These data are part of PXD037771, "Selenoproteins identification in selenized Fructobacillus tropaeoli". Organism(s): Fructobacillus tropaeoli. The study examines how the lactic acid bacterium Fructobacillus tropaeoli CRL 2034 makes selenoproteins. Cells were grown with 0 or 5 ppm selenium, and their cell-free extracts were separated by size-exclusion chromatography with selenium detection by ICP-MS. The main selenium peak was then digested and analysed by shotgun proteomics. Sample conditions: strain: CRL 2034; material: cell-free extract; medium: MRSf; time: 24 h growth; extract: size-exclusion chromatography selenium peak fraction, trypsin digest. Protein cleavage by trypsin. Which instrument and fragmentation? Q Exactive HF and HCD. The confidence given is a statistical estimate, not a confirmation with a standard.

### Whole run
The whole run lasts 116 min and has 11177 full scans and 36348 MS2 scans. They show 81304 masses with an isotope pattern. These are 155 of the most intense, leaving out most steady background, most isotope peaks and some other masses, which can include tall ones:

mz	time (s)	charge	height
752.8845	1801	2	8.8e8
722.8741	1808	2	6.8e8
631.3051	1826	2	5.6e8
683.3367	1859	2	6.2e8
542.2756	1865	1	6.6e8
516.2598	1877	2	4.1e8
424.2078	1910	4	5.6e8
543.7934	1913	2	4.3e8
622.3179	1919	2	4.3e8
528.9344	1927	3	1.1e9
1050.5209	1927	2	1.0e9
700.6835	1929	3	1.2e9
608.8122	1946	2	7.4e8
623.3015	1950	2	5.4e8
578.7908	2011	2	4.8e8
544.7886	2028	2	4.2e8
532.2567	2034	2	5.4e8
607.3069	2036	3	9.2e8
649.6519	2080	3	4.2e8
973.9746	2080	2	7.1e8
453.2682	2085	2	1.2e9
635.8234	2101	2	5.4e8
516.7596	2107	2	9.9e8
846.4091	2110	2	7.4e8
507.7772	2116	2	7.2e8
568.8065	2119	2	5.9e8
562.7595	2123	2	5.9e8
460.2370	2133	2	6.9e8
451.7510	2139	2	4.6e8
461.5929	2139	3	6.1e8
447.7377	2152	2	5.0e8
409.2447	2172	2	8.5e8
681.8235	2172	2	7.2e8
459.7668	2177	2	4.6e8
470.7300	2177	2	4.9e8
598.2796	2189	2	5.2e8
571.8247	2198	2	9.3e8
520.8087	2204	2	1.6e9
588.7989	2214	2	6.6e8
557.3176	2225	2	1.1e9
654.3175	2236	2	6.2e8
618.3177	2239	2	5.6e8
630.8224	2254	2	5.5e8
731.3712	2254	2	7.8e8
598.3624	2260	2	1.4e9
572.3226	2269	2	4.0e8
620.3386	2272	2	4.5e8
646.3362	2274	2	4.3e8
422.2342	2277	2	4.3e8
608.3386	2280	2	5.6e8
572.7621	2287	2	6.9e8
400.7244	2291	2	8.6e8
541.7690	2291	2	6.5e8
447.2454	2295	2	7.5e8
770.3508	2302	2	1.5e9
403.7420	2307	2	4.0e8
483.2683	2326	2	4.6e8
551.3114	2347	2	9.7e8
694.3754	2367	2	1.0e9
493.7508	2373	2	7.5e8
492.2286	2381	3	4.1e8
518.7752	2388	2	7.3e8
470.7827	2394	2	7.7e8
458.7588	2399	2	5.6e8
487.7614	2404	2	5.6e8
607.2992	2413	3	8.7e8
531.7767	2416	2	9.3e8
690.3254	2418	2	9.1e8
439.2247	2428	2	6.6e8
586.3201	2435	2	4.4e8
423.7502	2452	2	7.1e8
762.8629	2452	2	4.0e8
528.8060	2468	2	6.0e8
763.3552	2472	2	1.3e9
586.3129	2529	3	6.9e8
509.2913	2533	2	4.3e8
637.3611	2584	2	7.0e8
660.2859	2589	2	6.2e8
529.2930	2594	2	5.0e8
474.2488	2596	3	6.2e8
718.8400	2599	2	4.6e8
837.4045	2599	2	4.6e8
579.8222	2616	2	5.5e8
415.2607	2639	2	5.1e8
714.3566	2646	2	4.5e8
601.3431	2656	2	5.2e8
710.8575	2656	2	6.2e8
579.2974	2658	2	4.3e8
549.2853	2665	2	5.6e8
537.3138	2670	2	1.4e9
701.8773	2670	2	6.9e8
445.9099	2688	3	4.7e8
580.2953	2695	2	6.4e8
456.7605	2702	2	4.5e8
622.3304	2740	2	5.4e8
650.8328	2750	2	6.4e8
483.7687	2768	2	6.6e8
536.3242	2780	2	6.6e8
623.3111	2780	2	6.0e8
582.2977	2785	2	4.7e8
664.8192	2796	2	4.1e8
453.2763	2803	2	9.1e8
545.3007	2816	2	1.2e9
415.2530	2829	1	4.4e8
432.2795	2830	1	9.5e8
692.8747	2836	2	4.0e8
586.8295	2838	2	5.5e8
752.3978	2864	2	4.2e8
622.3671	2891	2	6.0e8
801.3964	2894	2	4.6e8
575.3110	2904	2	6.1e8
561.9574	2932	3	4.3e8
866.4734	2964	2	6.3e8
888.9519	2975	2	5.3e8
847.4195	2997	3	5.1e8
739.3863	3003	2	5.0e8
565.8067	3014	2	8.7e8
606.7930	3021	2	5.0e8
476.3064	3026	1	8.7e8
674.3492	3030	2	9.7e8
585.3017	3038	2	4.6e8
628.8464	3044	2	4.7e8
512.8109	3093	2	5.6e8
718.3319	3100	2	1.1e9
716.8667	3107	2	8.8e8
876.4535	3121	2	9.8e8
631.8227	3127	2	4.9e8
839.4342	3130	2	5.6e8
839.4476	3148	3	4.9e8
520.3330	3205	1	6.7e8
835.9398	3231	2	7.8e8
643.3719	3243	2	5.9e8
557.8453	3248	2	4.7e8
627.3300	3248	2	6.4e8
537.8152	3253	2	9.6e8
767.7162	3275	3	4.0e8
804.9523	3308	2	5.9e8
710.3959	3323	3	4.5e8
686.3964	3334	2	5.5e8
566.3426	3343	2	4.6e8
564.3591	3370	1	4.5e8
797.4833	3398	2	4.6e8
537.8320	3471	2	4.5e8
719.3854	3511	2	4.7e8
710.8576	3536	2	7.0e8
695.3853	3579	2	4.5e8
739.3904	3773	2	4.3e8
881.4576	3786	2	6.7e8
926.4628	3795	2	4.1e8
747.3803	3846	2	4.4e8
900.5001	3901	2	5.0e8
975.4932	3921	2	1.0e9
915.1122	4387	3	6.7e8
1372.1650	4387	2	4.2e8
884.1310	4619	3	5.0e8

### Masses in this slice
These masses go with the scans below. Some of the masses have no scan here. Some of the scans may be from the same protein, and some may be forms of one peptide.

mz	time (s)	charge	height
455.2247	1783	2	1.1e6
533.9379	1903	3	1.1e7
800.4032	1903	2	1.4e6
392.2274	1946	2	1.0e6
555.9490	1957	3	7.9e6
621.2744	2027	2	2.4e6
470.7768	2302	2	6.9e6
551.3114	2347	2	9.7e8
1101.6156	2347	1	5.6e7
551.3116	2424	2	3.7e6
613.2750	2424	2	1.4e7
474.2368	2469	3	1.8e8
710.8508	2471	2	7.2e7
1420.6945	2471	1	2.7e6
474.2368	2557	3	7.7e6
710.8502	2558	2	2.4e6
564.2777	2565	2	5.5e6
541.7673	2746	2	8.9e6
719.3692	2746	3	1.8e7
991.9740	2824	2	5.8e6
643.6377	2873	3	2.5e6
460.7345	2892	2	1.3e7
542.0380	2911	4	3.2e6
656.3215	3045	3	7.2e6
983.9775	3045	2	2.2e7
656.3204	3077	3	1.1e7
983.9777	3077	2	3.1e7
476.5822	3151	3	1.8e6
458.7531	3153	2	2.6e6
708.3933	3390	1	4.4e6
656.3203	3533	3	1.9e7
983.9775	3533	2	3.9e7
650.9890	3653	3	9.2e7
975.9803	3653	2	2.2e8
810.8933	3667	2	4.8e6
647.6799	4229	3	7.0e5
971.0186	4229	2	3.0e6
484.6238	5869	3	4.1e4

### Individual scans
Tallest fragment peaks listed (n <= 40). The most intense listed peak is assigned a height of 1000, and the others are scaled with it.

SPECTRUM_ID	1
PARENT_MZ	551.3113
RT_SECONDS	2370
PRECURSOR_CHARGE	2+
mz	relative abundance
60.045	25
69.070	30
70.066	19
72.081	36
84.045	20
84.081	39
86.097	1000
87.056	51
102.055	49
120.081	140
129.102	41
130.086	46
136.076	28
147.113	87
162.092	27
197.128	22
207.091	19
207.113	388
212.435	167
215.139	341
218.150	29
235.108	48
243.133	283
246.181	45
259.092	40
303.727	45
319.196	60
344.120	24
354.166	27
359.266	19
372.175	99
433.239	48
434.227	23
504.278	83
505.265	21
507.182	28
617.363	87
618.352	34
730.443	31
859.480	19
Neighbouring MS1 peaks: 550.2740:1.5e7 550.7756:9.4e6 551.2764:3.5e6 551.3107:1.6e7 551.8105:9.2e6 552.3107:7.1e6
Fragment matches: 86.097 immonium L/I | 215.139 a2 | 243.133 b2 | 372.175 b3 | 147.113 y1 | 617.363 y6 | 504.278 y5 | 319.196 y3 | 87.056 immonium N | 102.055 immonium E | 433.239 y4 | 130.086 y1-17 | 129.102 y1-18 | 259.092 EE internal | 84.081 immonium K-17 | 730.443 y7 | 218.150 y2 | 354.166 b3-18 | 84.045 immonium E-18 | 859.480 y8
Proposed peptides: {"IEELLANTAK": "high, 99%"}
Protein: Enolase (eno, A0A3F3HFR4)

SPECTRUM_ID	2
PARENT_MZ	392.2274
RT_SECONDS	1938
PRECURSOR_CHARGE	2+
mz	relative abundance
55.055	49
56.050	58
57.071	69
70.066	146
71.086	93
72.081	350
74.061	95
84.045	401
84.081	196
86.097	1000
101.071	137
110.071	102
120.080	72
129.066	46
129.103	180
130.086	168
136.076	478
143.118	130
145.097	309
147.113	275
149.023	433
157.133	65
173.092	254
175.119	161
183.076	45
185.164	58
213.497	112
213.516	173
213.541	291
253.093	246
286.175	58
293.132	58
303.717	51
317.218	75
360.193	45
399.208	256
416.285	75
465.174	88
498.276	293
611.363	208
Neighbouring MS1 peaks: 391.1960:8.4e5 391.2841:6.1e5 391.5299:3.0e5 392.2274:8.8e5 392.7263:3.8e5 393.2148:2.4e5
Fragment matches: 86.097 immonium L/I | 72.081 immonium V | 145.097 a2 | 498.276 y4 | 399.208 y3 | 173.092 b2 | 611.363 y5 | 175.119 y1 | 110.071 immonium H | 74.061 a1 | 286.175 b3
Proposed peptides: {"TAIVSHR": "fairly high, 85%"}
Protein: Enolase (eno, A0A3F3HFR4)

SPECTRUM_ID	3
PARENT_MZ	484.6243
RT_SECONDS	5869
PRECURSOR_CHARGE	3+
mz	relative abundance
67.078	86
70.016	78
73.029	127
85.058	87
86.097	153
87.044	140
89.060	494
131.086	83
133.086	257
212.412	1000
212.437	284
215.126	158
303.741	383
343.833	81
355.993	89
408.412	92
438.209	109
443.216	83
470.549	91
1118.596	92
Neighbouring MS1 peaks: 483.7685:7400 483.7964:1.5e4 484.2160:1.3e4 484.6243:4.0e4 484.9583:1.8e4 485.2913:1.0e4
Fragment matches: nothing assigned
Proposed peptides: no reliable match

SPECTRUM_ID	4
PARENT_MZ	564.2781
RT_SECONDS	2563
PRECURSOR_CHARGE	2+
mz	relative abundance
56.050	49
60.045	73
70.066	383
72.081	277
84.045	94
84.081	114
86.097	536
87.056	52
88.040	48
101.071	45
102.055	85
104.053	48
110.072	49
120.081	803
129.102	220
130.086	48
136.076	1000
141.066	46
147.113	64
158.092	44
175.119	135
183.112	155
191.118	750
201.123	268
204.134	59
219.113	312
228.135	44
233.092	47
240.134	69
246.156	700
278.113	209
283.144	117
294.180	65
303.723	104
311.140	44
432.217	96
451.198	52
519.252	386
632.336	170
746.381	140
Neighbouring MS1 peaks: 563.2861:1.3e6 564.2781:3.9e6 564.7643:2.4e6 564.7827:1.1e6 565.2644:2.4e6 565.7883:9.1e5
Fragment matches: 136.076 immonium Y | 120.081 immonium F | 191.118 a2 | 246.156 y2 | 86.097 immonium L/I | 519.252 y5 | 219.113 b2 | 201.123 LS internal | 278.113 YN internal | 632.336 y6 | 183.112 LS-18 internal | 746.381 y7 | 175.119 y1 | 283.144 FY-28 internal | 432.217 y4 | 60.045 immonium S | 87.056 immonium N | 88.040 immonium D | 228.135 NL internal | 158.092 y1-17 | 311.140 FY internal
Proposed peptides: {"AFYNLSADAR": "high, 99%"}
Protein: Enolase (eno, A0A3F3HFR4)

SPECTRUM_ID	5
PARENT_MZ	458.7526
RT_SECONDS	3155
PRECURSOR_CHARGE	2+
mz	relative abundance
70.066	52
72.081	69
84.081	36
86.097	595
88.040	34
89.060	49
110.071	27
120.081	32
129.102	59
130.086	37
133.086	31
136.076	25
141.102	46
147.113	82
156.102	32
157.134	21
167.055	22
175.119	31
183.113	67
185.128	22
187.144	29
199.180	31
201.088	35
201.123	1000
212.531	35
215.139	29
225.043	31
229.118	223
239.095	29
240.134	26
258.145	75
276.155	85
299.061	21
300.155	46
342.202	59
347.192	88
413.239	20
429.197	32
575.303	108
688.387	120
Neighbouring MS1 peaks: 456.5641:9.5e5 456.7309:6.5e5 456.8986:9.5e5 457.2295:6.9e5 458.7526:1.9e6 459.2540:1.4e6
Fragment matches: 201.123 a2 | 86.097 immonium L/I | 229.118 b2 | 688.387 y6 | 575.303 y5 | 347.192 y3 | 276.155 y2 | 147.113 y1 | 258.145 y2-18 | 129.102 y1-18 | 342.202 b3 | 300.155 DLA internal | 130.086 y1-17 | 84.081 immonium K-17 | 201.088 AE internal | 88.040 a1 | 429.197 DLAE internal | 185.128 LA internal | 157.134 LA-28 internal | 413.239 LDLA internal
Proposed peptides: {"DLLDLAEK": "high, 99%"}
Protein: UvrABC system protein C (uvrC, A0A3F3GYV4)

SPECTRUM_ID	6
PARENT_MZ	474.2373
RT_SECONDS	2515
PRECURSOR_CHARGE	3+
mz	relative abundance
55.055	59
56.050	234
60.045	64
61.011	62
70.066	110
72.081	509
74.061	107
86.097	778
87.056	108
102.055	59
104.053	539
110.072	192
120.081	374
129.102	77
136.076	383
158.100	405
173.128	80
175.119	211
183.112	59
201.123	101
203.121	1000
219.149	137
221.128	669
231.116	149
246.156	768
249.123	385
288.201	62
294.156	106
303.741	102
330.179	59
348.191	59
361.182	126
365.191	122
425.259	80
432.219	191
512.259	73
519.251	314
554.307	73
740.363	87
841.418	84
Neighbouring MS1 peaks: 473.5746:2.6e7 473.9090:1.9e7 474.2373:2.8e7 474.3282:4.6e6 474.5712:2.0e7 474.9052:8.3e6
Against scan 4, the neutral mass is about 293.15 Da heavier. Shared peaks include scan 4's y1, y2, y4 and y5. Moved by the same mass: that scan's b2 to 512.259 (b5 here).
Fragment matches: 86.097 immonium L/I | 246.156 y2 | 72.081 immonium V | 136.076 immonium Y | 120.081 immonium F | 519.251 y5 | 175.119 y1 | 110.072 immonium H | 432.219 y4 | 361.182 y3 | 365.191 b4 | 87.056 immonium N | 294.156 b3 | 201.123 LS internal | 173.128 LS-28 internal | 129.102 a2 | 512.259 b5 | 60.045 immonium S | 183.112 LS-18 internal
Proposed peptides: {"GVHAFYNLSADAR": "high, 99%"}
Protein: Enolase (eno, A0A3F3HFR4)

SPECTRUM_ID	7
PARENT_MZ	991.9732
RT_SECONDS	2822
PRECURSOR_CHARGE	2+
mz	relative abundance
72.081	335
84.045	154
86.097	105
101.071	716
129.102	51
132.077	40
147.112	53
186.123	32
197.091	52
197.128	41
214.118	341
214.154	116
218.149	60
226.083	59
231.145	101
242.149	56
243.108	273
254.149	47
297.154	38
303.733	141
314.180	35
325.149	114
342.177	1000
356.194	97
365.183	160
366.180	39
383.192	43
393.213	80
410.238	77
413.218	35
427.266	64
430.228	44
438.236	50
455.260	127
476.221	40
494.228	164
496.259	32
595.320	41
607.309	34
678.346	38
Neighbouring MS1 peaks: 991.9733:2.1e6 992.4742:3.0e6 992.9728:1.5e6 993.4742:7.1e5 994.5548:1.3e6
Fragment matches: 342.177 b3 | 101.071 immonium Q | 214.118 b2 | 72.081 immonium V | 243.108 NQ internal | 494.228 y4 | 365.183 y3 | 84.045 immonium E-18 | 455.260 b4 | 214.154 QI-28 internal | 325.149 b3-17 | 86.097 immonium L/I | 356.194 NQI internal | 427.266 a4 | 218.149 y2 | 242.149 QI internal | 147.112 y1 | 197.091 b2-17 | 129.102 y1-18 | 438.236 b4-17 | 430.228 y4-64 | 595.320 b6-18 | 476.221 y4-18 | 678.346 y6 | 314.180 a3 | 607.309 y5 | 186.123 a2
Proposed peptides: {"VNQIGTLSETM(ox)DAIEM(ox)AK": "high, 99%"}
Protein: Enolase (eno, A0A3F3HFR4)

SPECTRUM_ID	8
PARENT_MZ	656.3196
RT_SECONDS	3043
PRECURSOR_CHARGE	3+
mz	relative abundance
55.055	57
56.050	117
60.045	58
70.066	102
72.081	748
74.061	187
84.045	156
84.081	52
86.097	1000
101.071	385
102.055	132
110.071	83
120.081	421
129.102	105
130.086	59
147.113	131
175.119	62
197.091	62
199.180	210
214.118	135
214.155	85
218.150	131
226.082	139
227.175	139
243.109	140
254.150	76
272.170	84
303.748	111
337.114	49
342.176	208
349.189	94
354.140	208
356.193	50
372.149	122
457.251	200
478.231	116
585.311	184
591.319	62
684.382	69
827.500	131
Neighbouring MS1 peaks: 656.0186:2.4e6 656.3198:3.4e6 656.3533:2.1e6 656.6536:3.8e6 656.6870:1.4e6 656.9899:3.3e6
Against scan 7, the neutral mass is about 15.99 Da lighter. Recurring here: scan 7's b2, b3, y1 and y2. Moved by the same mass: scan 7's y3 to 349.189, y4 to 478.231, y5 to 591.319.
Fragment matches: 86.097 immonium L/I | 72.081 immonium V | 101.071 immonium Q | 342.176 b3 | 74.061 y1^2 | 84.045 immonium E-18 | 243.109 NQ internal | 214.118 b2 | 102.055 immonium E | 147.113 y1 | 218.150 y2 | 478.231 y4 | 129.102 y1-18 | 349.189 y3 | 197.091 b2-17 | 591.319 y5 | 130.086 y1-17 | 60.045 immonium S | 84.081 immonium K-17 | 356.193 NQI internal
Proposed peptides: {"VNQIGTLSETM(ox)DAIEMAK": "fairly high, 90%"}
Protein: Enolase (eno, A0A3F3HFR4)

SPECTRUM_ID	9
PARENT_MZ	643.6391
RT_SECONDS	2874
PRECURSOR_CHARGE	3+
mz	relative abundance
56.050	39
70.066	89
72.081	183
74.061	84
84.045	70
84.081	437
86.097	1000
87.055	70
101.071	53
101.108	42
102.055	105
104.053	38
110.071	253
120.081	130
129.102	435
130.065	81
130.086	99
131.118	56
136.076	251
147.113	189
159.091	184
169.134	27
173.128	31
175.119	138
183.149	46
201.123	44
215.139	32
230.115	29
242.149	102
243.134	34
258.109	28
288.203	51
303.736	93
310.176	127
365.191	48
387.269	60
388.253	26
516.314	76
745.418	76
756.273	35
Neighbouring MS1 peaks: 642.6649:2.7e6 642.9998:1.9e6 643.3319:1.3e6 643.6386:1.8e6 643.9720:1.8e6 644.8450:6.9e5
Fragment matches: 86.097 immonium L/I | 110.071 immonium H | 159.091 immonium W | 72.081 immonium V | 175.119 y1 | 102.055 immonium E | 74.061 immonium T | 745.418 y6 | 516.314 y4 | 84.045 immonium E-18 | 387.269 y3 | 101.071 immonium Q | 288.203 y2 | 756.273 b7 | 243.134 LE internal | 215.139 LE-28 internal | 230.115 TQ internal | 258.109 QE internal
Proposed peptides: {"STDHADEWLETQEVIR": "fairly high, 90%"}
Protein: UvrABC system protein C (uvrC, A0A3F3GYV4)

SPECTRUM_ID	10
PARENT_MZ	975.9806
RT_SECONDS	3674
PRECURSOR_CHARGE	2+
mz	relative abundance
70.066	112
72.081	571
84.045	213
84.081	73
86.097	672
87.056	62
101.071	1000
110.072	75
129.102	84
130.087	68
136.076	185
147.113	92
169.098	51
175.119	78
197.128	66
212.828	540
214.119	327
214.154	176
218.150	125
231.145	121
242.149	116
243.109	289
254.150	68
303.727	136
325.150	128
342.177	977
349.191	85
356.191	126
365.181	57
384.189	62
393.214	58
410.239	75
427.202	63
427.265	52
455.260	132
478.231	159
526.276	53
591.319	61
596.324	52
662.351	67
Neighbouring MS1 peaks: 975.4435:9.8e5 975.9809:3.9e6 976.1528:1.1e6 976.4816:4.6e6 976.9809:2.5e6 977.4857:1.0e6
Relative to scan 8, the neutral mass is about 15.99 Da lighter. Shared peaks include that scan's b2, b3, y1, y2, y3, y4 and y5.
Fragment matches: 101.071 immonium Q | 342.177 b3 | 86.097 immonium L/I | 72.081 immonium V | 214.119 b2 | 243.109 NQ internal | 84.045 immonium E-18 | 214.154 QI-28 internal | 478.231 y4 | 455.260 b4 | 325.150 b3-17 | 356.191 NQI internal | 218.150 y2 | 242.149 QI internal | 147.113 y1 | 349.191 y3 | 129.102 y1-18 | 84.081 immonium K-17 | 130.087 y1-17 | 662.351 y6 | 87.056 immonium N | 591.319 y5 | 427.265 a4
Proposed peptides: {"VNQIGTLSETMDAIEMAK": "high, 99%"}
Protein: Enolase (eno, A0A3F3HFR4)

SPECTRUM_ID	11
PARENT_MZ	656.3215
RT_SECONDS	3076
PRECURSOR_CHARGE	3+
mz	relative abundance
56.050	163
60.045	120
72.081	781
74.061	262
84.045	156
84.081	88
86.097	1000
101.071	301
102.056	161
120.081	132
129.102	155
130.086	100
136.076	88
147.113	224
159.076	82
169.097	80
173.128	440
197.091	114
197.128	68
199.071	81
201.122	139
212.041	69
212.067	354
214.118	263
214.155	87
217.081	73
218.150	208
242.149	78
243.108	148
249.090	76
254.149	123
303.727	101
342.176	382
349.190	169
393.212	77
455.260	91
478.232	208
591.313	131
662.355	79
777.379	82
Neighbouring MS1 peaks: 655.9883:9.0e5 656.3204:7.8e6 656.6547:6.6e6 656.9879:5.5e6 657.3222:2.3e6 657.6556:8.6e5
Same precursor as scan 8. The peaks in common include that scan's b2, b3, y1, y1^2, y2, y3, y4 and y5.
Fragment matches: 86.097 immonium L/I | 72.081 immonium V | 342.176 b3 | 101.071 immonium Q | 214.118 b2 | 74.061 y1^2 | 147.113 y1 | 478.232 y4 | 218.150 y2 | 349.190 y3 | 102.056 immonium E | 84.045 immonium E-18 | 129.102 y1-18 | 243.108 NQ internal | 201.122 y2-17 | 591.313 y5 | 60.045 immonium S | 197.091 b2-17 | 130.086 y1-17 | 455.260 b4 | 84.081 immonium K-17 | 214.155 QI-28 internal | 159.076 GT internal | 777.379 y7 | 199.071 SE-18 internal | 662.355 y6 | 242.149 QI internal | 249.090 TM(ox) internal | 217.081 SE internal
Proposed peptides: {"VNQIGTLSETM(ox)DAIEMAK": "high, 99%"}
Protein: Enolase (eno, A0A3F3HFR4)

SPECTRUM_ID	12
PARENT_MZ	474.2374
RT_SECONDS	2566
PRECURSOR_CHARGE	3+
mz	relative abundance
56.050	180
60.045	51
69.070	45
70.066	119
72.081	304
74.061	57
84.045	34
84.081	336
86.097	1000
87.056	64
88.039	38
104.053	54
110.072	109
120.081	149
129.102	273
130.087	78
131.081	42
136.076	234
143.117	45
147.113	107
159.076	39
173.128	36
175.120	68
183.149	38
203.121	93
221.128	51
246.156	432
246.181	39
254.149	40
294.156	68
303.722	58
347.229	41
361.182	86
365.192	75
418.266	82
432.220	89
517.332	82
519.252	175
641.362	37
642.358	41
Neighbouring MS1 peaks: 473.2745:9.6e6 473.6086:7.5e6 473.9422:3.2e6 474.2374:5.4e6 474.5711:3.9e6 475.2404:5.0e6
Same precursor as scan 6. Shared peaks include that scan's b3, b4, y1, y2, y3, y4 and y5.
Fragment matches: 86.097 immonium L/I | 246.156 y2 | 72.081 immonium V | 129.102 a2 | 136.076 immonium Y | 519.252 y5 | 120.081 immonium F | 110.072 immonium H | 432.220 y4 | 361.182 y3 | 365.192 b4 | 175.120 y1 | 294.156 b3 | 87.056 immonium N | 60.045 immonium S | 131.081 SA-28 internal | 159.076 SA internal | 88.039 immonium D
Proposed peptides: {"GVHAFYNLSADAR": "high, 99%"}
Protein: Enolase (eno, A0A3F3HFR4)

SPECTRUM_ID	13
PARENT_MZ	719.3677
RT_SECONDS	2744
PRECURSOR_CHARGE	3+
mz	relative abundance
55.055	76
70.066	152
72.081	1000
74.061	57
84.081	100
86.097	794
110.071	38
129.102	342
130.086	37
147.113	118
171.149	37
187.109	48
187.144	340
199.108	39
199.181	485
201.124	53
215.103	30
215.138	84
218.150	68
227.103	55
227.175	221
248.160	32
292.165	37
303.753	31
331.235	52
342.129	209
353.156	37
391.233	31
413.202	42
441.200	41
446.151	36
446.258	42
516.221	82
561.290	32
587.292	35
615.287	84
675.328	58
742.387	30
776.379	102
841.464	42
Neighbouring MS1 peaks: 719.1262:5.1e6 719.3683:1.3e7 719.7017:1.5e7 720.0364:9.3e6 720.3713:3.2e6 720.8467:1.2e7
Fragment matches: 72.081 immonium V | 86.097 immonium L/I | 199.181 a2 | 129.102 y1-18 | 227.175 b2 | 342.129 PED internal | 70.066 immonium P | 147.113 y1 | 776.379 y7 | 84.081 immonium K-17 | 218.150 y2 | 675.328 y6 | 74.061 y1^2 | 227.103 PE internal | 201.124 y2-17 | 331.235 y3 | 187.109 DV-28 internal | 446.258 y4 | 841.464 b8 | 441.200 VPED internal | 199.108 PE-28 internal | 110.071 immonium H | 130.086 y1-17 | 353.156 ASGH internal | 446.151 TNDD internal | 561.290 y5 | 742.387 b7 | 215.103 DV internal
Proposed peptides: {"IIASGHYVPEDVVTNDDLAK": "high, 99%"}
Protein: Beta-ketoacyl-[acyl-carrier-protein] synthase III (fabH, A0A3F3HB50)

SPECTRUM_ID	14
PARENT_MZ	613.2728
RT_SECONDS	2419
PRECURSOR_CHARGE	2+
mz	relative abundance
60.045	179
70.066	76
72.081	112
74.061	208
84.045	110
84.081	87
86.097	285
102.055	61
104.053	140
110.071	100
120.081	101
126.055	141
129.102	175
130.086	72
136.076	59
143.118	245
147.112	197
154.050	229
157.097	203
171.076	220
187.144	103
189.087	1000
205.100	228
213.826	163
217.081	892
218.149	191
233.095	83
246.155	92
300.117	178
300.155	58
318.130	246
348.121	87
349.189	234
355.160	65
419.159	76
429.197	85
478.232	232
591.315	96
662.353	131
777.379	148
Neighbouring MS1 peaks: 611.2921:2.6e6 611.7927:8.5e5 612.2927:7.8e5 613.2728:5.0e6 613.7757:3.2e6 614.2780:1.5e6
Relative to scan 10, this peptide measures about 725.42 Da lighter. Shared peaks include that scan's y1, y2, y3, y4, y5 and y6.
Fragment matches: 189.087 a2 | 217.081 b2 | 86.097 immonium L/I | 318.130 b3 | 349.189 y3 | 478.232 y4 | 205.100 TM-28 internal | 74.061 immonium T | 147.112 y1 | 218.149 y2 | 60.045 a1 | 300.117 b3-18 | 129.102 y1-18 | 777.379 y7 | 104.053 immonium M | 662.353 y6 | 84.045 immonium E-18 | 591.315 y5 | 84.081 immonium K-17 | 348.121 TMD internal | 429.197 DAIE internal | 233.095 TM internal | 419.159 TMDA internal | 130.086 y1-17 | 102.055 immonium E | 300.155 DAI internal
Proposed peptides: {"SETMDAIEMAK": "high, 99%"}
Protein: Enolase (eno, A0A3F3HFR4)

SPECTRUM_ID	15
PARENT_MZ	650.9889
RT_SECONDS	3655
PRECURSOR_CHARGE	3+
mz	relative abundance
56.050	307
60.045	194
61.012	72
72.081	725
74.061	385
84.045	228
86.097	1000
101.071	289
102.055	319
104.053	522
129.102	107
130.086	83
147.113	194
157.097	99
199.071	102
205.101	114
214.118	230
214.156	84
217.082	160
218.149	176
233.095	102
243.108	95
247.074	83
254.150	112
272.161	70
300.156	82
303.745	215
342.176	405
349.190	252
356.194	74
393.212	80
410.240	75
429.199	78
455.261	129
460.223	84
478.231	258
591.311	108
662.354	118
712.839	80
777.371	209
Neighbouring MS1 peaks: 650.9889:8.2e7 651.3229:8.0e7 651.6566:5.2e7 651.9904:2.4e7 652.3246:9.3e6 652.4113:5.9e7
The same neutral mass as scan 10, in a different charge state and at about the same time. Shared peaks include that scan's b3, b4, y1, y2, y3, y4, y5 and y6.
Fragment matches: 86.097 immonium L/I | 72.081 immonium V | 104.053 immonium M | 342.176 b3 | 74.061 y1^2 | 102.055 immonium E | 101.071 immonium Q | 478.231 y4 | 349.190 y3 | 214.118 b2 | 84.045 immonium E-18 | 777.371 y7 | 147.113 y1 | 60.045 immonium S | 218.149 y2 | 217.082 SE internal | 455.261 b4 | 662.354 y6 | 205.101 TM-28 internal | 254.150 IGT-18 internal | 591.311 y5 | 129.102 y1-18 | 233.095 TM internal | 199.071 SE-18 internal | 243.108 NQ internal | 460.223 y4-18 | 130.086 y1-17 | 247.074 MD internal | 300.156 DAI internal | 429.199 DAIE internal | 356.194 NQI internal | 272.161 IGT internal
Proposed peptides: {"VNQIGTLSETMDAIEMAK": "high, 99%"}
Protein: Enolase (eno, A0A3F3HFR4)

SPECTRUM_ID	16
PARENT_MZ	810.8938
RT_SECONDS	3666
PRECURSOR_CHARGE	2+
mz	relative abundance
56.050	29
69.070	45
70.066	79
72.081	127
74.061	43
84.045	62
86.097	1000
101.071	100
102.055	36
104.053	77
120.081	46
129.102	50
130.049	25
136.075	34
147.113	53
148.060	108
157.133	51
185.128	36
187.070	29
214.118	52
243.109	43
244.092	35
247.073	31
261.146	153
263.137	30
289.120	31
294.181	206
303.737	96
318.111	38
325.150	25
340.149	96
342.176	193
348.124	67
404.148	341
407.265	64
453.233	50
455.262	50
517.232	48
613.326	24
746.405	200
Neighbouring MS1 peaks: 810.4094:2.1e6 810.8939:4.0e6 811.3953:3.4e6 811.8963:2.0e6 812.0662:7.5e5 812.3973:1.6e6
Against scan 15, the neutral mass is about 330.17 Da lighter. Recurring here: that scan's b2, b3 and b4. Shifted by that mass: that scan's y4 to 148.060 (y1 here), y5 to 261.146 (y2 here).
Fragment matches: 86.097 immonium L/I | 342.176 b3 | 261.146 y2 | 72.081 immonium V | 148.060 y1 | 101.071 immonium Q | 104.053 immonium M | 348.124 TMD internal | 84.045 immonium E-18 | 214.118 b2 | 157.133 AI-28 internal | 455.262 b4 | 74.061 immonium T | 243.109 NQ internal | 318.111 MDA internal | 185.128 AI internal | 102.055 immonium E | 247.073 MD internal | 187.070 DA internal | 325.150 b3-17 | 130.049 y1-18 | 613.326 b6
Proposed peptides: {"VNQIGTLSETMDAIE": "fairly high, 90%"}
Protein: Enolase (eno, A0A3F3HFR4)

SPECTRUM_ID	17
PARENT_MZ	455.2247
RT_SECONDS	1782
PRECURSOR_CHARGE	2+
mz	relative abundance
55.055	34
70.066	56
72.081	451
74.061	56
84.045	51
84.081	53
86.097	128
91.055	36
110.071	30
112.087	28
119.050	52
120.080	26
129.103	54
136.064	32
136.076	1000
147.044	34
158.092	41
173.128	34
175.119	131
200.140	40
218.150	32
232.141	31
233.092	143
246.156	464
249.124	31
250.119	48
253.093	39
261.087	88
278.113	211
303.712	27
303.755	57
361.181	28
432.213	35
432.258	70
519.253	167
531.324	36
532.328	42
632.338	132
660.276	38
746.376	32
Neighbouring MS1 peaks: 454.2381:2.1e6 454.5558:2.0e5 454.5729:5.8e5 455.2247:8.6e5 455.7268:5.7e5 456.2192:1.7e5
Compared with scan 4, this peptide measures about 218.11 Da lighter. The peaks in common include scan 4's y1, y2, y5, y6 and y7.
Fragment matches: 136.076 immonium Y | 246.156 y2 | 278.113 b2 | 519.253 y5 | 632.338 y6 | 175.119 y1 | 86.097 immonium L/I | 261.087 b2-17 | 250.119 a2 | 158.092 y1-17 | 746.376 y7 | 112.087 immonium R-17 | 361.181 y3
Proposed peptides: {"YNLSADAR": "high, 99%"}
Protein: Enolase (eno, A0A3F3HFR4)

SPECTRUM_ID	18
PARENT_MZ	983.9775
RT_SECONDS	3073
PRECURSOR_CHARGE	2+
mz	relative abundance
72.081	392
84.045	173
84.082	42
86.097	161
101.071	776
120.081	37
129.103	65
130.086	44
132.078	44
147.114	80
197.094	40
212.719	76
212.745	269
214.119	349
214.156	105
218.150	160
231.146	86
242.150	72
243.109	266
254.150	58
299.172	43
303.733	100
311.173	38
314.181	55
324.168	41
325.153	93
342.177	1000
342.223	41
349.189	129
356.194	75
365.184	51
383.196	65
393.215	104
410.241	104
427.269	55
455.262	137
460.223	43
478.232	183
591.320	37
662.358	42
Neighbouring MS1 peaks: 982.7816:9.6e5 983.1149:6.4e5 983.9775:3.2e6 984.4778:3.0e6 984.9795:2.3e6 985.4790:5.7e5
Same neutral mass as scan 11, in a different charge state and at about the same time. The peaks in common include that scan's b3, b4, y1, y2, y3, y4, y5 and y6.
Fragment matches: 342.177 b3 | 101.071 immonium Q | 72.081 immonium V | 214.119 b2 | 243.109 NQ internal | 478.232 y4 | 84.045 immonium E-18 | 86.097 immonium L/I | 218.150 y2 | 455.262 b4 | 349.189 y3 | 214.156 QI-28 internal | 325.153 b3-17 | 147.114 y1 | 356.194 NQI internal | 242.150 QI internal | 129.103 y1-18 | 427.269 a4 | 314.181 a3 | 130.086 y1-17 | 299.172 QIG internal | 460.223 y4-18 | 84.082 immonium K-17 | 662.358 y6 | 324.168 b3-18 | 197.094 b2-17 | 591.320 y5
Proposed peptides: {"VNQIGTLSETM(ox)DAIEMAK": "high, 99%"}
Protein: Enolase (eno, A0A3F3HFR4)

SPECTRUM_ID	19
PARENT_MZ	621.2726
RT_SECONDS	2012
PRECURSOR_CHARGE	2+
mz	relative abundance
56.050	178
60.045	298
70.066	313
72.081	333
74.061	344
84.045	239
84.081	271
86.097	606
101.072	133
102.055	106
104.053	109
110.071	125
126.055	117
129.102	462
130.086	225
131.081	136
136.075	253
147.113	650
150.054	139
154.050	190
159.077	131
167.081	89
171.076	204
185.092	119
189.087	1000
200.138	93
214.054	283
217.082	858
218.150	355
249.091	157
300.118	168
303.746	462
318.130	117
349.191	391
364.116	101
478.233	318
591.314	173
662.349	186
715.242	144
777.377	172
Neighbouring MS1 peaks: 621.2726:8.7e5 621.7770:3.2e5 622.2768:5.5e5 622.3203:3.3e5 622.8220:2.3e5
Relative to scan 14, the neutral mass is about 16.00 Da heavier. Shared peaks include that scan's b3, y1, y2, y3, y4, y5, y6 and y7.
Fragment matches: 189.087 a2 | 217.082 b2 | 147.113 y1 | 86.097 immonium L/I | 129.102 y1-18 | 349.191 y3 | 218.150 y2 | 74.061 immonium T | 478.233 y4 | 60.045 a1 | 84.081 immonium K-17 | 84.045 immonium E-18 | 130.086 y1-17 | 662.349 y6 | 591.314 y5 | 777.377 y7 | 300.118 b3-18 | 249.091 TM(ox) internal | 318.130 b3 | 104.053 immonium M | 102.055 immonium E | 364.116 TM(ox)D internal | 200.138 y2-18
Proposed peptides: {"SETM(ox)DAIEMAK": "high, 99%"}
Protein: Enolase (eno, A0A3F3HFR4)

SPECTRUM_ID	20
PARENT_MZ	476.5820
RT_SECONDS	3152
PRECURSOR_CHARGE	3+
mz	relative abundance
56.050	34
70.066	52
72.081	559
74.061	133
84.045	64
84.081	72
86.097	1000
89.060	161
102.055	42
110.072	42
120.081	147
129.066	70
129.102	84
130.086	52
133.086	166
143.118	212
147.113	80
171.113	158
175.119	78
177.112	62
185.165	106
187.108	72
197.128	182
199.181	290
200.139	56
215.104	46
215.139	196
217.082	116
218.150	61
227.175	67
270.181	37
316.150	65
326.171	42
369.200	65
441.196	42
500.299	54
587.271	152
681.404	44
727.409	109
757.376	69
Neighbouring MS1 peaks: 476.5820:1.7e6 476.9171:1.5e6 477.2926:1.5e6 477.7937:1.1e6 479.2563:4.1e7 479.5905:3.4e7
Fragment matches: 86.097 immonium L/I | 72.081 immonium V | 143.118 LG-28 internal | 215.139 a2 | 171.113 LG internal | 587.271 y5 | 74.061 immonium T | 217.082 TD internal | 175.119 y1 | 187.108 DV-28 internal | 757.376 y7 | 369.200 y3 | 316.150 TDV internal | 84.045 immonium E-18 | 215.104 DV internal | 102.055 a1 | 326.171 b3-18 | 441.196 b4-18 | 110.072 immonium H | 270.181 VLG internal
Proposed peptides: {"EITDVLGISMGHR": "fairly high, 90%"}
Protein: UvrABC system protein C (uvrC, A0A3F3GYV4)

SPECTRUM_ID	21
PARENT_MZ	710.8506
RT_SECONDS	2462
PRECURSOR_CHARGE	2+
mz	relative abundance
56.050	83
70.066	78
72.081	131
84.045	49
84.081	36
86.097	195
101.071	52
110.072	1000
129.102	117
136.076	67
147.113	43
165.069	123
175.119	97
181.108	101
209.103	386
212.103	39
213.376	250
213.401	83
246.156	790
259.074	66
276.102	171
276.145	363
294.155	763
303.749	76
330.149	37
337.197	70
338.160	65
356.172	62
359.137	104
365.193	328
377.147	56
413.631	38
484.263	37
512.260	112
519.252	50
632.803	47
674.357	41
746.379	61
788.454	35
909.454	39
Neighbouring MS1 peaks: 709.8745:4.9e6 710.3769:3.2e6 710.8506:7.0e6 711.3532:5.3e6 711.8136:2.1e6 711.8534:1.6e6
Same neutral mass as scan 6, in a different charge state. Shared peaks include scan 6's b3, b4, b5, y1, y2 and y5.
Fragment matches: 110.072 immonium H | 246.156 y2 | 294.155 b3 | 209.103 HA internal | 276.145 b3-18 | 365.193 b4 | 86.097 immonium L/I | 72.081 immonium V | 129.102 a2 | 512.260 b5 | 181.108 HA-28 internal | 175.119 y1 | 337.197 a4 | 136.076 immonium Y | 356.172 HAF internal | 746.379 y7 | 519.252 y5 | 632.803 y11^2 | 484.263 a5
Proposed peptides: {"GVHAFYNLSADAR": "high, 99%"}
Protein: Enolase (eno, A0A3F3HFR4)

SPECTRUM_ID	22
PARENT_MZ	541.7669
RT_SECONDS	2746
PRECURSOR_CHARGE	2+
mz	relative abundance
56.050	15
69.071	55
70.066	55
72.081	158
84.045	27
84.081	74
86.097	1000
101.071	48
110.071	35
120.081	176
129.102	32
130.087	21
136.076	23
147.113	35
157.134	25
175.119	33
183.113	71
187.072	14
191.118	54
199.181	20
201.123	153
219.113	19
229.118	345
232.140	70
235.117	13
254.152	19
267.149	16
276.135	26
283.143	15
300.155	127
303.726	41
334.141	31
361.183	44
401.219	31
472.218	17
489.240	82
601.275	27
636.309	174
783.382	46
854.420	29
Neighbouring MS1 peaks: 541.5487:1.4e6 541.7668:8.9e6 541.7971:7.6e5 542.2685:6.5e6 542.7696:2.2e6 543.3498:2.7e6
Fragment matches: 86.097 immonium L/I | 229.118 b2 | 120.081 immonium F | 636.309 y5 | 201.123 a2 | 300.155 b3 | 489.240 y4 | 232.140 y2 | 191.118 AF-28 internal | 101.071 immonium Q | 783.382 y6 | 361.183 y3 | 175.119 y1 | 334.141 DAF internal | 854.420 y7 | 84.045 immonium E-18 | 276.135 FQ internal | 219.113 AF internal | 472.218 y4-17 | 187.072 DA internal
Proposed peptides: {"IDAFFQEGR": "high, 99%"}
Protein: Beta-ketoacyl-[acyl-carrier-protein] synthase III (fabH, A0A3F3HB50)

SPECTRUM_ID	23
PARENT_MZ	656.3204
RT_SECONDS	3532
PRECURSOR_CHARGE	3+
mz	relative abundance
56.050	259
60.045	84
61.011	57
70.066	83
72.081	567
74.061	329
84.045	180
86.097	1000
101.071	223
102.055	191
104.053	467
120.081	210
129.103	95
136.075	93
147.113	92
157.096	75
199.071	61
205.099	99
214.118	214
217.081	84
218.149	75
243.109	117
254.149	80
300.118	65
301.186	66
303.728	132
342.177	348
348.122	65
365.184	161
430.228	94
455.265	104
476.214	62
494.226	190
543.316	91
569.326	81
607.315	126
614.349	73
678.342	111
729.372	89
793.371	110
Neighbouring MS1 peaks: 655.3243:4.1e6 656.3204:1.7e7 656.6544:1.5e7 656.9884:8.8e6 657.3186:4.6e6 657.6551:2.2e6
The same neutral mass as scan 18, at another charge, but 8 min later. A modification may sit on another residue here, which would move the fragments between the two sites. Shared peaks include that scan's b2, b3, b4, y1 and y2.
Fragment matches: 86.097 immonium L/I | 72.081 immonium V | 104.053 immonium M | 342.177 b3 | 74.061 y1^2 | 101.071 immonium Q | 214.118 b2 | 102.055 immonium E | 494.226 y4 | 84.045 immonium E-18 | 365.184 y3 | 607.315 y5 | 243.109 NQ internal | 678.342 y6 | 793.371 y7 | 455.265 b4 | 129.103 y1-18 | 430.228 y4-64 | 147.113 y1 | 543.316 y5-64 | 729.372 y7-64 | 217.081 SE internal | 60.045 immonium S | 218.149 y2 | 614.349 y6-64 | 301.186 y3-64 | 348.122 TMD internal | 476.214 y4-18 | 199.071 SE-18 internal
Proposed peptides: {"VNQIGTLSETMDAIEM(ox)AK": "high, 99%"}
Protein: Enolase (eno, A0A3F3HFR4)

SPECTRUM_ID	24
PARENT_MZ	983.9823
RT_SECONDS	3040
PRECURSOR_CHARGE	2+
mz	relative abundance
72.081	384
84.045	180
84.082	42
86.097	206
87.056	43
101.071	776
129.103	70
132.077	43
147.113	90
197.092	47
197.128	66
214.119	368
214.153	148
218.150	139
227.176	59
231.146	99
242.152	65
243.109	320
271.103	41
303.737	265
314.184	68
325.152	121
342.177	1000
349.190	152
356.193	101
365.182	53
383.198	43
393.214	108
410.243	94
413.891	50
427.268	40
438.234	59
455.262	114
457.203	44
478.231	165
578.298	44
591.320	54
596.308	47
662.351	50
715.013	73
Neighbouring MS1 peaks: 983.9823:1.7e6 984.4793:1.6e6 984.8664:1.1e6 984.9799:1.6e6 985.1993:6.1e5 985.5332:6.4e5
Same neutral mass as scan 11, at another charge. Recurring here: that scan's b3, b4, y1, y2, y3, y4, y5 and y6.
Fragment matches: 342.177 b3 | 101.071 immonium Q | 72.081 immonium V | 214.119 b2 | 243.109 NQ internal | 86.097 immonium L/I | 84.045 immonium E-18 | 478.231 y4 | 349.190 y3 | 214.153 QI-28 internal | 218.150 y2 | 325.152 b3-17 | 455.262 b4 | 356.193 NQI internal | 147.113 y1 | 129.103 y1-18 | 314.184 a3 | 242.152 QI internal | 438.234 b4-17 | 591.320 y5 | 662.351 y6 | 197.092 b2-17 | 596.308 b6-17 | 87.056 immonium N | 84.082 immonium K-17 | 427.268 a4
Proposed peptides: {"VNQIGTLSETM(ox)DAIEMAK": "fairly high, 90%"}
Protein: Enolase (eno, A0A3F3HFR4)

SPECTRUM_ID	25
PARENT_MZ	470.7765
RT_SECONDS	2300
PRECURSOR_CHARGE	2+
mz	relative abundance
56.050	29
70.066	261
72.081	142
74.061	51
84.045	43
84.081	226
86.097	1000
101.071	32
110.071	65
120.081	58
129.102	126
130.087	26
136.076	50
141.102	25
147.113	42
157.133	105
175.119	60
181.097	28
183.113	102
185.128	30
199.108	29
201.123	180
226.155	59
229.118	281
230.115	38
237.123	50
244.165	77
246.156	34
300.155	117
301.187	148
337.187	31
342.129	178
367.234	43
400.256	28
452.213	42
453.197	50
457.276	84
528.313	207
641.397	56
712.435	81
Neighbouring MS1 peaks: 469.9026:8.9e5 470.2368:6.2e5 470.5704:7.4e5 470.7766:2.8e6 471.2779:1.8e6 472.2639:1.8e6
Fragment matches: 86.097 immonium L/I | 229.118 b2 | 70.066 immonium P | 84.081 immonium K-17 | 528.313 y6 | 201.123 a2 | 301.187 y3 | 72.081 immonium V | 129.102 y1-18 | 300.155 b3 | 157.133 AI-28 internal | 457.276 y5 | 712.435 y8 | 244.165 y2 | 226.155 y2-18 | 641.397 y7 | 147.113 y1 | 185.128 AI internal | 400.256 y4 | 130.087 y1-17
Proposed peptides: {"LDAIAGVGPK": "high, 99%"}
Protein: UvrABC system protein C (uvrC, A0A3F3GYV4)

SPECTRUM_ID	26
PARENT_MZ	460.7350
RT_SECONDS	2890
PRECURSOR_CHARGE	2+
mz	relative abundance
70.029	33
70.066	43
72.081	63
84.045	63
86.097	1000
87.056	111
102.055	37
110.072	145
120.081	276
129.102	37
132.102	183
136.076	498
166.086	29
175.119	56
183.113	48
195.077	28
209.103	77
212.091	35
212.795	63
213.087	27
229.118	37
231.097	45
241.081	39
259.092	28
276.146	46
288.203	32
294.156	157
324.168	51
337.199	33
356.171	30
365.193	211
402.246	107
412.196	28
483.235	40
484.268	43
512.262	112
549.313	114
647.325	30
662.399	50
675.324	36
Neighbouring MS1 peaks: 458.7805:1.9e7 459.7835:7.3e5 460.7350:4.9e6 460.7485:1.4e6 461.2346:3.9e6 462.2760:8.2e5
Against scan 21, the neutral mass is about 500.23 Da lighter. Recurring here: scan 21's b3, b4 and b5.
Fragment matches: 86.097 immonium L/I | 136.076 immonium Y | 120.081 immonium F | 365.193 b4 | 132.102 y1 | 294.156 b3 | 110.072 immonium H | 512.262 b5 | 87.056 immonium N | 209.103 HA internal | 72.081 immonium V | 276.146 b3-18 | 484.268 a5 | 129.102 a2 | 229.118 y2-17 | 675.324 b6 | 337.199 a4 | 356.171 HAF internal | 647.325 a6
Proposed peptides: {"GVHAFYNL": "fairly high, 95%"}
Protein: Enolase (eno, A0A3F3HFR4)

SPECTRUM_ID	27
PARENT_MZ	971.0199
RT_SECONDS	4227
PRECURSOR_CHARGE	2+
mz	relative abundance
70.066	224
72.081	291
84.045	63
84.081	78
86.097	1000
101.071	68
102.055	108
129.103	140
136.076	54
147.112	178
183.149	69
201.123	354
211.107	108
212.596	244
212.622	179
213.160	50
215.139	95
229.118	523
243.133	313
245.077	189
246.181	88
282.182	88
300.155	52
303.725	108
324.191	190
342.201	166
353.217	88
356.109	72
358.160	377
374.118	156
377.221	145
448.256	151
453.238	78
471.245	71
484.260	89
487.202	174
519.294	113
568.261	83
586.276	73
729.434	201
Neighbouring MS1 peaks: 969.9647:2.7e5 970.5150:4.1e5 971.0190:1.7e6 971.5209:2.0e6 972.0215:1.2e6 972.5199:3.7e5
Fragment matches: 86.097 immonium L/I | 229.118 b2 | 358.160 LED internal | 201.123 a2 | 243.133 LE internal | 72.081 immonium V | 70.066 immonium P | 729.434 y7 | 324.191 b3-18 | 245.077 ED internal | 147.112 y1 | 487.202 LEDE internal | 342.201 b3 | 374.118 EDE internal | 448.256 y4 | 377.221 y3 | 129.103 y1-18 | 519.294 y5 | 211.107 b2-18 | 102.055 a1 | 215.139 LE-28 internal | 484.260 PIAAM internal | 353.217 PIAA internal | 246.181 y2 | 282.182 PIA internal | 568.261 b5-18 | 453.238 b4-18 | 84.081 immonium K-17 | 586.276 b5 | 356.109 EDE-18 internal | 471.245 b4 | 84.045 immonium E-18 | 300.155 ELG internal | 213.160 VL internal
Proposed peptides: {"EVLEDELGLDVPIAAMVK": "high, 99%"}
Protein: UvrABC system protein C (uvrC, A0A3F3GYV4)

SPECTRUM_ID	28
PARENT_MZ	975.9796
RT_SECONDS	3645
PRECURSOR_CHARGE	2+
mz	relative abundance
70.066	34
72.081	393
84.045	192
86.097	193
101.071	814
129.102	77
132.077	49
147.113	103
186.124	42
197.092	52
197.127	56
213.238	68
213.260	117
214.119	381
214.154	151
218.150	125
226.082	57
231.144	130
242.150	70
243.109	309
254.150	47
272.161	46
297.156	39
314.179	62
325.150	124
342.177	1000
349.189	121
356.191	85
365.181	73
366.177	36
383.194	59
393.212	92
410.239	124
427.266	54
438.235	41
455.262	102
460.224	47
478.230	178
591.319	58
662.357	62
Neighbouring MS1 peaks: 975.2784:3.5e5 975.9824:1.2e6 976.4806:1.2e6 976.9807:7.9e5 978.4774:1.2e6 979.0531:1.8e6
Same neutral mass as scan 15, in a different charge state and at about the same time. Shared peaks include that scan's b3, b4, y1, y2, y3, y4, y5 and y6.
Fragment matches: 342.177 b3 | 101.071 immonium Q | 72.081 immonium V | 214.119 b2 | 243.109 NQ internal | 86.097 immonium L/I | 84.045 immonium E-18 | 478.230 y4 | 214.154 QI-28 internal | 218.150 y2 | 325.150 b3-17 | 349.189 y3 | 147.113 y1 | 455.262 b4 | 356.191 NQI internal | 129.102 y1-18 | 242.150 QI internal | 314.179 a3 | 662.357 y6 | 591.319 y5 | 427.266 a4 | 197.092 b2-17 | 460.224 y4-18 | 254.150 IGT-18 internal | 272.161 IGT internal | 186.124 a2 | 438.235 b4-17
Proposed peptides: {"VNQIGTLSETMDAIEMAK": "high, 99%"}
Protein: Enolase (eno, A0A3F3HFR4)

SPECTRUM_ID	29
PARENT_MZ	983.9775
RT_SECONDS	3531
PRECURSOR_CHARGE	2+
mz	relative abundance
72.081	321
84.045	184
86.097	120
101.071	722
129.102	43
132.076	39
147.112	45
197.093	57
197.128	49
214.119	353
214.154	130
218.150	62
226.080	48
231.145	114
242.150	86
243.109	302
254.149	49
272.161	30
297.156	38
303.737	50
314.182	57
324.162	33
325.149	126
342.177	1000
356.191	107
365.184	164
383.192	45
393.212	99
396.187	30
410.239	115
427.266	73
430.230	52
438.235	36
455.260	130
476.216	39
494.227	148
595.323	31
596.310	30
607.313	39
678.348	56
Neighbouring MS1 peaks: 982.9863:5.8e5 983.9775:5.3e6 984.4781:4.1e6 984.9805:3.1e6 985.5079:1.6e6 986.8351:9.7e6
Same precursor as scan 18, but 8 min later. A modification may sit on another residue here, which would move the fragments between the two sites. Recurring here: scan 18's b2, b3, b4, y1 and y2.
Fragment matches: 342.177 b3 | 101.071 immonium Q | 214.119 b2 | 72.081 immonium V | 243.109 NQ internal | 84.045 immonium E-18 | 365.184 y3 | 494.227 y4 | 214.154 QI-28 internal | 455.260 b4 | 325.149 b3-17 | 86.097 immonium L/I | 356.191 NQI internal | 242.150 QI internal | 427.266 a4 | 218.150 y2 | 197.093 b2-17 | 314.182 a3 | 678.348 y6 | 430.230 y4-64 | 254.149 IGT-18 internal | 147.112 y1 | 129.102 y1-18 | 476.216 y4-18 | 607.313 y5 | 438.235 b4-17 | 324.162 b3-18 | 595.323 b6-18 | 272.161 IGT internal
Proposed peptides: {"VNQIGTLSETMDAIEM(ox)AK": "high, 99%"}
Protein: Enolase (eno, A0A3F3HFR4)

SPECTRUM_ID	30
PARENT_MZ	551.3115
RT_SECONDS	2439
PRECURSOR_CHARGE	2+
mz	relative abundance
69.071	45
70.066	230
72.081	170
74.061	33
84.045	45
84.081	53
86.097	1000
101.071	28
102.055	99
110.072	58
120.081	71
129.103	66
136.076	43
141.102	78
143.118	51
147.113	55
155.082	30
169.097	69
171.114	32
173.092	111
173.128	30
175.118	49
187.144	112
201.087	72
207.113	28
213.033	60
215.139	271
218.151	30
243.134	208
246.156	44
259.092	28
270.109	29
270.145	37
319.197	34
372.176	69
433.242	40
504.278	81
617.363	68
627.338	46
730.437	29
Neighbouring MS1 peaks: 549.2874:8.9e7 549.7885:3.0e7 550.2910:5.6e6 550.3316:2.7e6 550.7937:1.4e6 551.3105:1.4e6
Same precursor as scan 1. The peaks in common include that scan's b2, b3, y1, y2, y3, y4, y5 and y6.
Fragment matches: 86.097 immonium L/I | 215.139 a2 | 243.134 b2 | 173.092 TA internal | 102.055 immonium E | 504.278 y5 | 372.176 b3 | 617.363 y6 | 129.103 y1-18 | 147.113 y1 | 84.081 immonium K-17 | 84.045 immonium E-18 | 433.242 y4 | 319.197 y3 | 74.061 immonium T | 155.082 TA-18 internal | 218.151 y2 | 259.092 EE internal
Proposed peptides: {"IEELLANTAK": "high, 99%"}
Protein: Enolase (eno, A0A3F3HFR4)

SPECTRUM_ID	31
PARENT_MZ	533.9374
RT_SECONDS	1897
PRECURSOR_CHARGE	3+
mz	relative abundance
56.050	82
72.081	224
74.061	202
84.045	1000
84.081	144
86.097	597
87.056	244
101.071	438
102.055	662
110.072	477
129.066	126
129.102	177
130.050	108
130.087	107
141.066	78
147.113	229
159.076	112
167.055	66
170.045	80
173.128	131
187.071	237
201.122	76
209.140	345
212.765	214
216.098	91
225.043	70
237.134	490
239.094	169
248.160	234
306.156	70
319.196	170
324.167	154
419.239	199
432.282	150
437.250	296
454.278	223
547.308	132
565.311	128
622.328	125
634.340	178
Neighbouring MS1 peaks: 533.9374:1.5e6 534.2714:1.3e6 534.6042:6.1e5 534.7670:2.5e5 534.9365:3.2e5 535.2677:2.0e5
Fragment matches: 84.045 immonium E-18 | 102.055 immonium E | 86.097 immonium L/I | 237.134 b2 | 110.072 immonium H | 101.071 immonium Q | 209.140 a2 | 437.250 b4 | 87.056 immonium N | 187.071 GE internal | 248.160 y2 | 147.113 y1 | 72.081 immonium V | 74.061 y1^2 | 419.239 b4-18 | 634.340 y6 | 129.102 y1-18 | 319.196 y3 | 324.167 b3 | 432.282 y4 | 84.081 immonium K-17 | 547.308 y5 | 173.128 SL-28 internal | 565.311 b5 | 622.328 b6 | 159.076 GE-28 internal | 130.087 y1-17 | 216.098 NT internal | 201.122 SL internal | 306.156 b3-18
Proposed peptides: {"HVSLQGENTSDLATK": "high, 99%"}
Protein: Beta-ketoacyl-[acyl-carrier-protein] synthase III (fabH, A0A3F3HB50)

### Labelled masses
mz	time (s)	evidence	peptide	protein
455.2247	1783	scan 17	YNLSADAR	eno
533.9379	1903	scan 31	HVSLQGENTSDLATK	fabH
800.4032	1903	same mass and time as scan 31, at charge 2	HVSLQGENTSDLATK	fabH
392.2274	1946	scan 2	TAIVSHR	eno
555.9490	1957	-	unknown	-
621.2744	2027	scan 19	SETM(ox)DAIEMAK	eno
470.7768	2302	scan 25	LDAIAGVGPK	uvrC
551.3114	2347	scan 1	IEELLANTAK	eno
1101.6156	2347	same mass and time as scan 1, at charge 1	IEELLANTAK	eno
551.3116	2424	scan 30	IEELLANTAK	eno
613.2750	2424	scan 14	SETMDAIEMAK	eno
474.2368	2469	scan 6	GVHAFYNLSADAR	eno
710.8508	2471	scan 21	GVHAFYNLSADAR	eno
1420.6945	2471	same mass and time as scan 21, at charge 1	GVHAFYNLSADAR	eno
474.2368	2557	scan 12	GVHAFYNLSADAR	eno
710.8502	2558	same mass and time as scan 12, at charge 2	GVHAFYNLSADAR	eno
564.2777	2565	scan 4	AFYNLSADAR	eno
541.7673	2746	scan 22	IDAFFQEGR	fabH
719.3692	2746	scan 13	IIASGHYVPEDVVTNDDLAK	fabH
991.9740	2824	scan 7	VNQIGTLSETM(ox)DAIEM(ox)AK	eno
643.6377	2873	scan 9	STDHADEWLETQEVIR	uvrC
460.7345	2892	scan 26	GVHAFYNL	eno
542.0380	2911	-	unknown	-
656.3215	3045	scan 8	VNQIGTLSETM(ox)DAIEMAK	eno
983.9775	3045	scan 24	VNQIGTLSETM(ox)DAIEMAK	eno
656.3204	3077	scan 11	VNQIGTLSETM(ox)DAIEMAK	eno
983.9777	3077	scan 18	VNQIGTLSETM(ox)DAIEMAK	eno
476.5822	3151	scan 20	EITDVLGISMGHR	uvrC
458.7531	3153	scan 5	DLLDLAEK	uvrC
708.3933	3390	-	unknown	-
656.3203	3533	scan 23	VNQIGTLSETMDAIEM(ox)AK	eno
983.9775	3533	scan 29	VNQIGTLSETMDAIEM(ox)AK	eno
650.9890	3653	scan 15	VNQIGTLSETMDAIEMAK	eno
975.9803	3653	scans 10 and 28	VNQIGTLSETMDAIEMAK	eno
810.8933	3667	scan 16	VNQIGTLSETMDAIE	eno
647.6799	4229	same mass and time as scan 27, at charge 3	EVLEDELGLDVPIAAMVK	uvrC
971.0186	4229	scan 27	EVLEDELGLDVPIAAMVK	uvrC
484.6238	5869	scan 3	unknown	-

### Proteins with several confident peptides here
- Scans 1, 2, 4, 6, 7, 8, 10, 11, 12, 14, 15, 16, 17, 18, 19, 21, 23, 24, 26, 28, 29 and 30: 9 peptides of Enolase (eno, A0A3F3HFR4). These scans cover residues 342-359, 364-370, 411-420 and 423-435 of its 441 residues.
- Scans 5, 9, 20, 25 and 27: 5 peptides of UvrABC system protein C (uvrC, A0A3F3GYV4). These scans cover residues 339-346, 372-384, 422-437, 468-485 and 543-552 of its 597 residues.
- Scans 13, 22 and 31: 3 peptides of Beta-ketoacyl-[acyl-carrier-protein] synthase III (fabH, A0A3F3HB50). These scans cover residues 6-25, 44-58 and 208-216 of its 324 residues.